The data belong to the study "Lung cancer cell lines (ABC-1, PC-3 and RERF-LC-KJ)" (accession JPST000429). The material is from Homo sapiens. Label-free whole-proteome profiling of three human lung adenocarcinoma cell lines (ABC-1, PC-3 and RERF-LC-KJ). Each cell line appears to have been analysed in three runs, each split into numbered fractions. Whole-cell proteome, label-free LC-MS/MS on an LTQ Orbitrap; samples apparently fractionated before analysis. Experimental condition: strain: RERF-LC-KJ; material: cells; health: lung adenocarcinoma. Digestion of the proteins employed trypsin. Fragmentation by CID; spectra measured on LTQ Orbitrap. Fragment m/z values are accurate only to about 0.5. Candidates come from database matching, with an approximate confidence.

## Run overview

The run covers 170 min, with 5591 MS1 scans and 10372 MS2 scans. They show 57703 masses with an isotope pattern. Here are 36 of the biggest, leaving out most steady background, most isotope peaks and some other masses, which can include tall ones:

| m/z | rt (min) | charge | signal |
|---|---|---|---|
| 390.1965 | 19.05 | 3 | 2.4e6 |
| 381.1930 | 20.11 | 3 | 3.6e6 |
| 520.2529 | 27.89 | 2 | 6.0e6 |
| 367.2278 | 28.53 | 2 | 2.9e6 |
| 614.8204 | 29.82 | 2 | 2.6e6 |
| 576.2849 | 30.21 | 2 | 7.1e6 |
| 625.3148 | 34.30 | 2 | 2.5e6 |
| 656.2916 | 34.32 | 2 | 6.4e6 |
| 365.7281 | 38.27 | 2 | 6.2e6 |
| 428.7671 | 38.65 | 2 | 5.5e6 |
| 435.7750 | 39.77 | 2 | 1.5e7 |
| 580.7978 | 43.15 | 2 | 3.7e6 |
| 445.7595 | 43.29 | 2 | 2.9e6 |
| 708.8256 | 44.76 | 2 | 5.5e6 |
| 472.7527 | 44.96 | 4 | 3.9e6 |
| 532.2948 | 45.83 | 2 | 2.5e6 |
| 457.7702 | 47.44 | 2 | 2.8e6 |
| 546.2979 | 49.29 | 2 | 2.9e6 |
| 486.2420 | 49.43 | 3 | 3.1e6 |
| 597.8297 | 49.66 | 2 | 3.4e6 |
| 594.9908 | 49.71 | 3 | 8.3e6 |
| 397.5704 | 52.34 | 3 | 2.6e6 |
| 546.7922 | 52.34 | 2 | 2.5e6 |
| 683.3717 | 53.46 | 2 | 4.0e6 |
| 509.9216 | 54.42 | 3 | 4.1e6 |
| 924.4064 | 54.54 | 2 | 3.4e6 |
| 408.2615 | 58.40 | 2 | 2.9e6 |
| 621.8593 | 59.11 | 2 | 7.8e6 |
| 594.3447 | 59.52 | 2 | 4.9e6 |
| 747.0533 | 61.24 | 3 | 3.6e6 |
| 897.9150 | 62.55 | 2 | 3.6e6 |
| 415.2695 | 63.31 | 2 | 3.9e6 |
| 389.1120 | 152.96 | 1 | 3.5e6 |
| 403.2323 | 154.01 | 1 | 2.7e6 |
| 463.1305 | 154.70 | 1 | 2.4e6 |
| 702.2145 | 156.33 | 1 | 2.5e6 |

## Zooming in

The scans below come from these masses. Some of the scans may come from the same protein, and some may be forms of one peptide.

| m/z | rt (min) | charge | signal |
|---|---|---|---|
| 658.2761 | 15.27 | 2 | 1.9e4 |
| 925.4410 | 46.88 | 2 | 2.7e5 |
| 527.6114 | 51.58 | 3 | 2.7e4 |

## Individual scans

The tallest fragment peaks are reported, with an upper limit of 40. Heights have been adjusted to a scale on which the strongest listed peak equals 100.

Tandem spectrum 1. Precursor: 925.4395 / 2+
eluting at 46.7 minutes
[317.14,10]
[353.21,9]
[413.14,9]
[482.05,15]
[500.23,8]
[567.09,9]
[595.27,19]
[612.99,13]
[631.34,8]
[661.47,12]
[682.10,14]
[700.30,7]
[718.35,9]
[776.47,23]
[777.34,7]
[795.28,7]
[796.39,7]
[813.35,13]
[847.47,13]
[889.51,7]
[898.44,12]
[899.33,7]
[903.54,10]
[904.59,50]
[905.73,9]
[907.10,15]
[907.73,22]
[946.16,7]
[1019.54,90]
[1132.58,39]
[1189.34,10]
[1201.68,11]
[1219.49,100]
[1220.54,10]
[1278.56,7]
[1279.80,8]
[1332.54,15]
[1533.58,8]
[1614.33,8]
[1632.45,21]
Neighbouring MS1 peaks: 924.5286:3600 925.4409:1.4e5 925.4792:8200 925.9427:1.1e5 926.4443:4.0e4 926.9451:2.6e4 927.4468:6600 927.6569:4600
Annotated peaks:
317.14: y3 +VAK
661.47: y7
776.47: y8 +D
847.47: y9 +A
904.59: y10 +G
1019.54: y11 +D
1132.58: y12 +L
567.09: y12(2+)
1219.49: y13 +S
1332.54: y14 +L
796.39: y17(2+) +DGS
631.34: b6
718.35: b7 +S
946.16: b9 +LD
1189.34: b12 +GAD
1533.58: b16
1201.68: y13-H2O
413.14: b4-H2O
500.23: b5-H2O
700.30: b7-H2O
813.35: b8-H2O
777.34: y8 iso1
905.73: y10 iso1
1220.54: y13 iso1
Proposed peptide: EEDGSLSLDGADSTGVVAK
How sure: 0.99

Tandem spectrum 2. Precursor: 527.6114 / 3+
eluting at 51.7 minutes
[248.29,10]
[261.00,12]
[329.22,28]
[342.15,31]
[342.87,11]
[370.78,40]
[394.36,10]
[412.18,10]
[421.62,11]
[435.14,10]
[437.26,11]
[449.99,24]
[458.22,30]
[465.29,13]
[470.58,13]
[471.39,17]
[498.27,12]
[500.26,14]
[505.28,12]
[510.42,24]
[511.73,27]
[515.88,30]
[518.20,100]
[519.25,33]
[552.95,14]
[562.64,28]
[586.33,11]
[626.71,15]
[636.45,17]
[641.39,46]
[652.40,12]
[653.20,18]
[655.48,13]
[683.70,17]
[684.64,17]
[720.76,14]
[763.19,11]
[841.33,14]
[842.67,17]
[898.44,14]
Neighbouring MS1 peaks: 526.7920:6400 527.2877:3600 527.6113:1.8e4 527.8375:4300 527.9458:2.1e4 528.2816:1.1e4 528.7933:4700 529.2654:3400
Annotated peaks:
329.22: y3 +GPR
458.22: y4 +E
586.33: y6 +GA
342.15: y7(2+) +P
370.78: y8(2+) +G
435.14: y9(2+) +E
636.45: y13(2+)
641.39: b6
898.44: b9 +AEG
449.99: b9(2+)
498.27: b10(2+) +P
655.48: b14(2+)
412.18: b8-H2O(2+)
500.26: a5
562.64: b12(2+) or y12(2+)
Proposed peptide: PVLM[+15.9949]ALAEGPGAEGPR
How sure: 0.98

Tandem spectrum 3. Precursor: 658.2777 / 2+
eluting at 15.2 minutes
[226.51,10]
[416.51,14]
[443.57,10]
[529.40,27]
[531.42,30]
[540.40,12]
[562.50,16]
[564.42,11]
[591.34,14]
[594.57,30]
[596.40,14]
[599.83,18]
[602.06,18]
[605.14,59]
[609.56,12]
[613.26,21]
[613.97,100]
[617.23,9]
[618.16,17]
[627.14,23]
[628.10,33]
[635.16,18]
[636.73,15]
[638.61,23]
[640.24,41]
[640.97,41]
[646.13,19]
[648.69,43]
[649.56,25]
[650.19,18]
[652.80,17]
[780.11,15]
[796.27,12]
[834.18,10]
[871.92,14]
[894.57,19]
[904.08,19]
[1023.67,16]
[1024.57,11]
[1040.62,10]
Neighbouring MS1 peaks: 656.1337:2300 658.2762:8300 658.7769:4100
Annotated peaks:
591.34: y6
594.57: y12(2+)
1040.62: b10
613.97: b12(2+) +GE
Proposed peptide: QASVHDSGEEGEA
How sure: 0.90

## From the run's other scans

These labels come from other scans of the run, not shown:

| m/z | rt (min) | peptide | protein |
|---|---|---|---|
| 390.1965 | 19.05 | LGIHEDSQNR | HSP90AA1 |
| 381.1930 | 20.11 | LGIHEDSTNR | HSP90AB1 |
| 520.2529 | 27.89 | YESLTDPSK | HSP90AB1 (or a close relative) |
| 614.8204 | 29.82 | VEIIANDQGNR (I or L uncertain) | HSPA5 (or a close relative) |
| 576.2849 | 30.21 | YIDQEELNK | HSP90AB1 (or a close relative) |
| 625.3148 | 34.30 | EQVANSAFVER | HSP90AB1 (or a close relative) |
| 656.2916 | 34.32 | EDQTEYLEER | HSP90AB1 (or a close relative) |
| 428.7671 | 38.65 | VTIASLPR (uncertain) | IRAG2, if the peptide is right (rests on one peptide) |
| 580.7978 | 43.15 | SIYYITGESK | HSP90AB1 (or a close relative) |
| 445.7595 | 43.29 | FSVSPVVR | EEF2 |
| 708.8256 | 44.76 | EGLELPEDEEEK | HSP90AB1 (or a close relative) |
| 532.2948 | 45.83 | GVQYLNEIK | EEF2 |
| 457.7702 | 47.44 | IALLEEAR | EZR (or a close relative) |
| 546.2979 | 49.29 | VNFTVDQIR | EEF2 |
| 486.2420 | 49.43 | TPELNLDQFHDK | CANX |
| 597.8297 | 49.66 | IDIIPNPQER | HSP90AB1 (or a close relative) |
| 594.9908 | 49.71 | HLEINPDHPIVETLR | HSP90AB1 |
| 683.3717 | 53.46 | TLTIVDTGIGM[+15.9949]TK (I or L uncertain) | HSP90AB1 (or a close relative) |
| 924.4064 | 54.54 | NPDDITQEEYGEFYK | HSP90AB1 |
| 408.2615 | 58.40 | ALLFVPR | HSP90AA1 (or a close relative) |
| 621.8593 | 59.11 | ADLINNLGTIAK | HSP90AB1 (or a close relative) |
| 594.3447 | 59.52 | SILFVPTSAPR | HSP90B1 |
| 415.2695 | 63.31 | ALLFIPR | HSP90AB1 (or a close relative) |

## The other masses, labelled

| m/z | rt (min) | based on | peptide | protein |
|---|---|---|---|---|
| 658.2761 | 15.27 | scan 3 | QASVHDSGEEGEA | SSH3 |
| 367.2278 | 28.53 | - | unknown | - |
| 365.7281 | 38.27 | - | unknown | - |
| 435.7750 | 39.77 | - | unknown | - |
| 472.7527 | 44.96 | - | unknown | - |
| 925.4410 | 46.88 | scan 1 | EEDGSLSLDGADSTGVVAK | TRIM28 |
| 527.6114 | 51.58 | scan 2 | PVLM[+15.9949]ALAEGPGAEGPR | TRIM28 |
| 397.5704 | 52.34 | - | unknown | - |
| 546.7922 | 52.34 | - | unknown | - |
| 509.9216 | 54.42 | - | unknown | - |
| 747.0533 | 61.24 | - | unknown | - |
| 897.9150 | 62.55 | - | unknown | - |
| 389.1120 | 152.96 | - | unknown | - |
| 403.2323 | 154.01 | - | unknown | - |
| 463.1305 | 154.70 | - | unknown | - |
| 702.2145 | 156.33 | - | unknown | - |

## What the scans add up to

- Scans 1 and 2: 2 peptides of Transcription intermediary factor 1-beta (TRIM28, Q13263). These scans cover residues 576-591 and 677-695 of its 835 residues.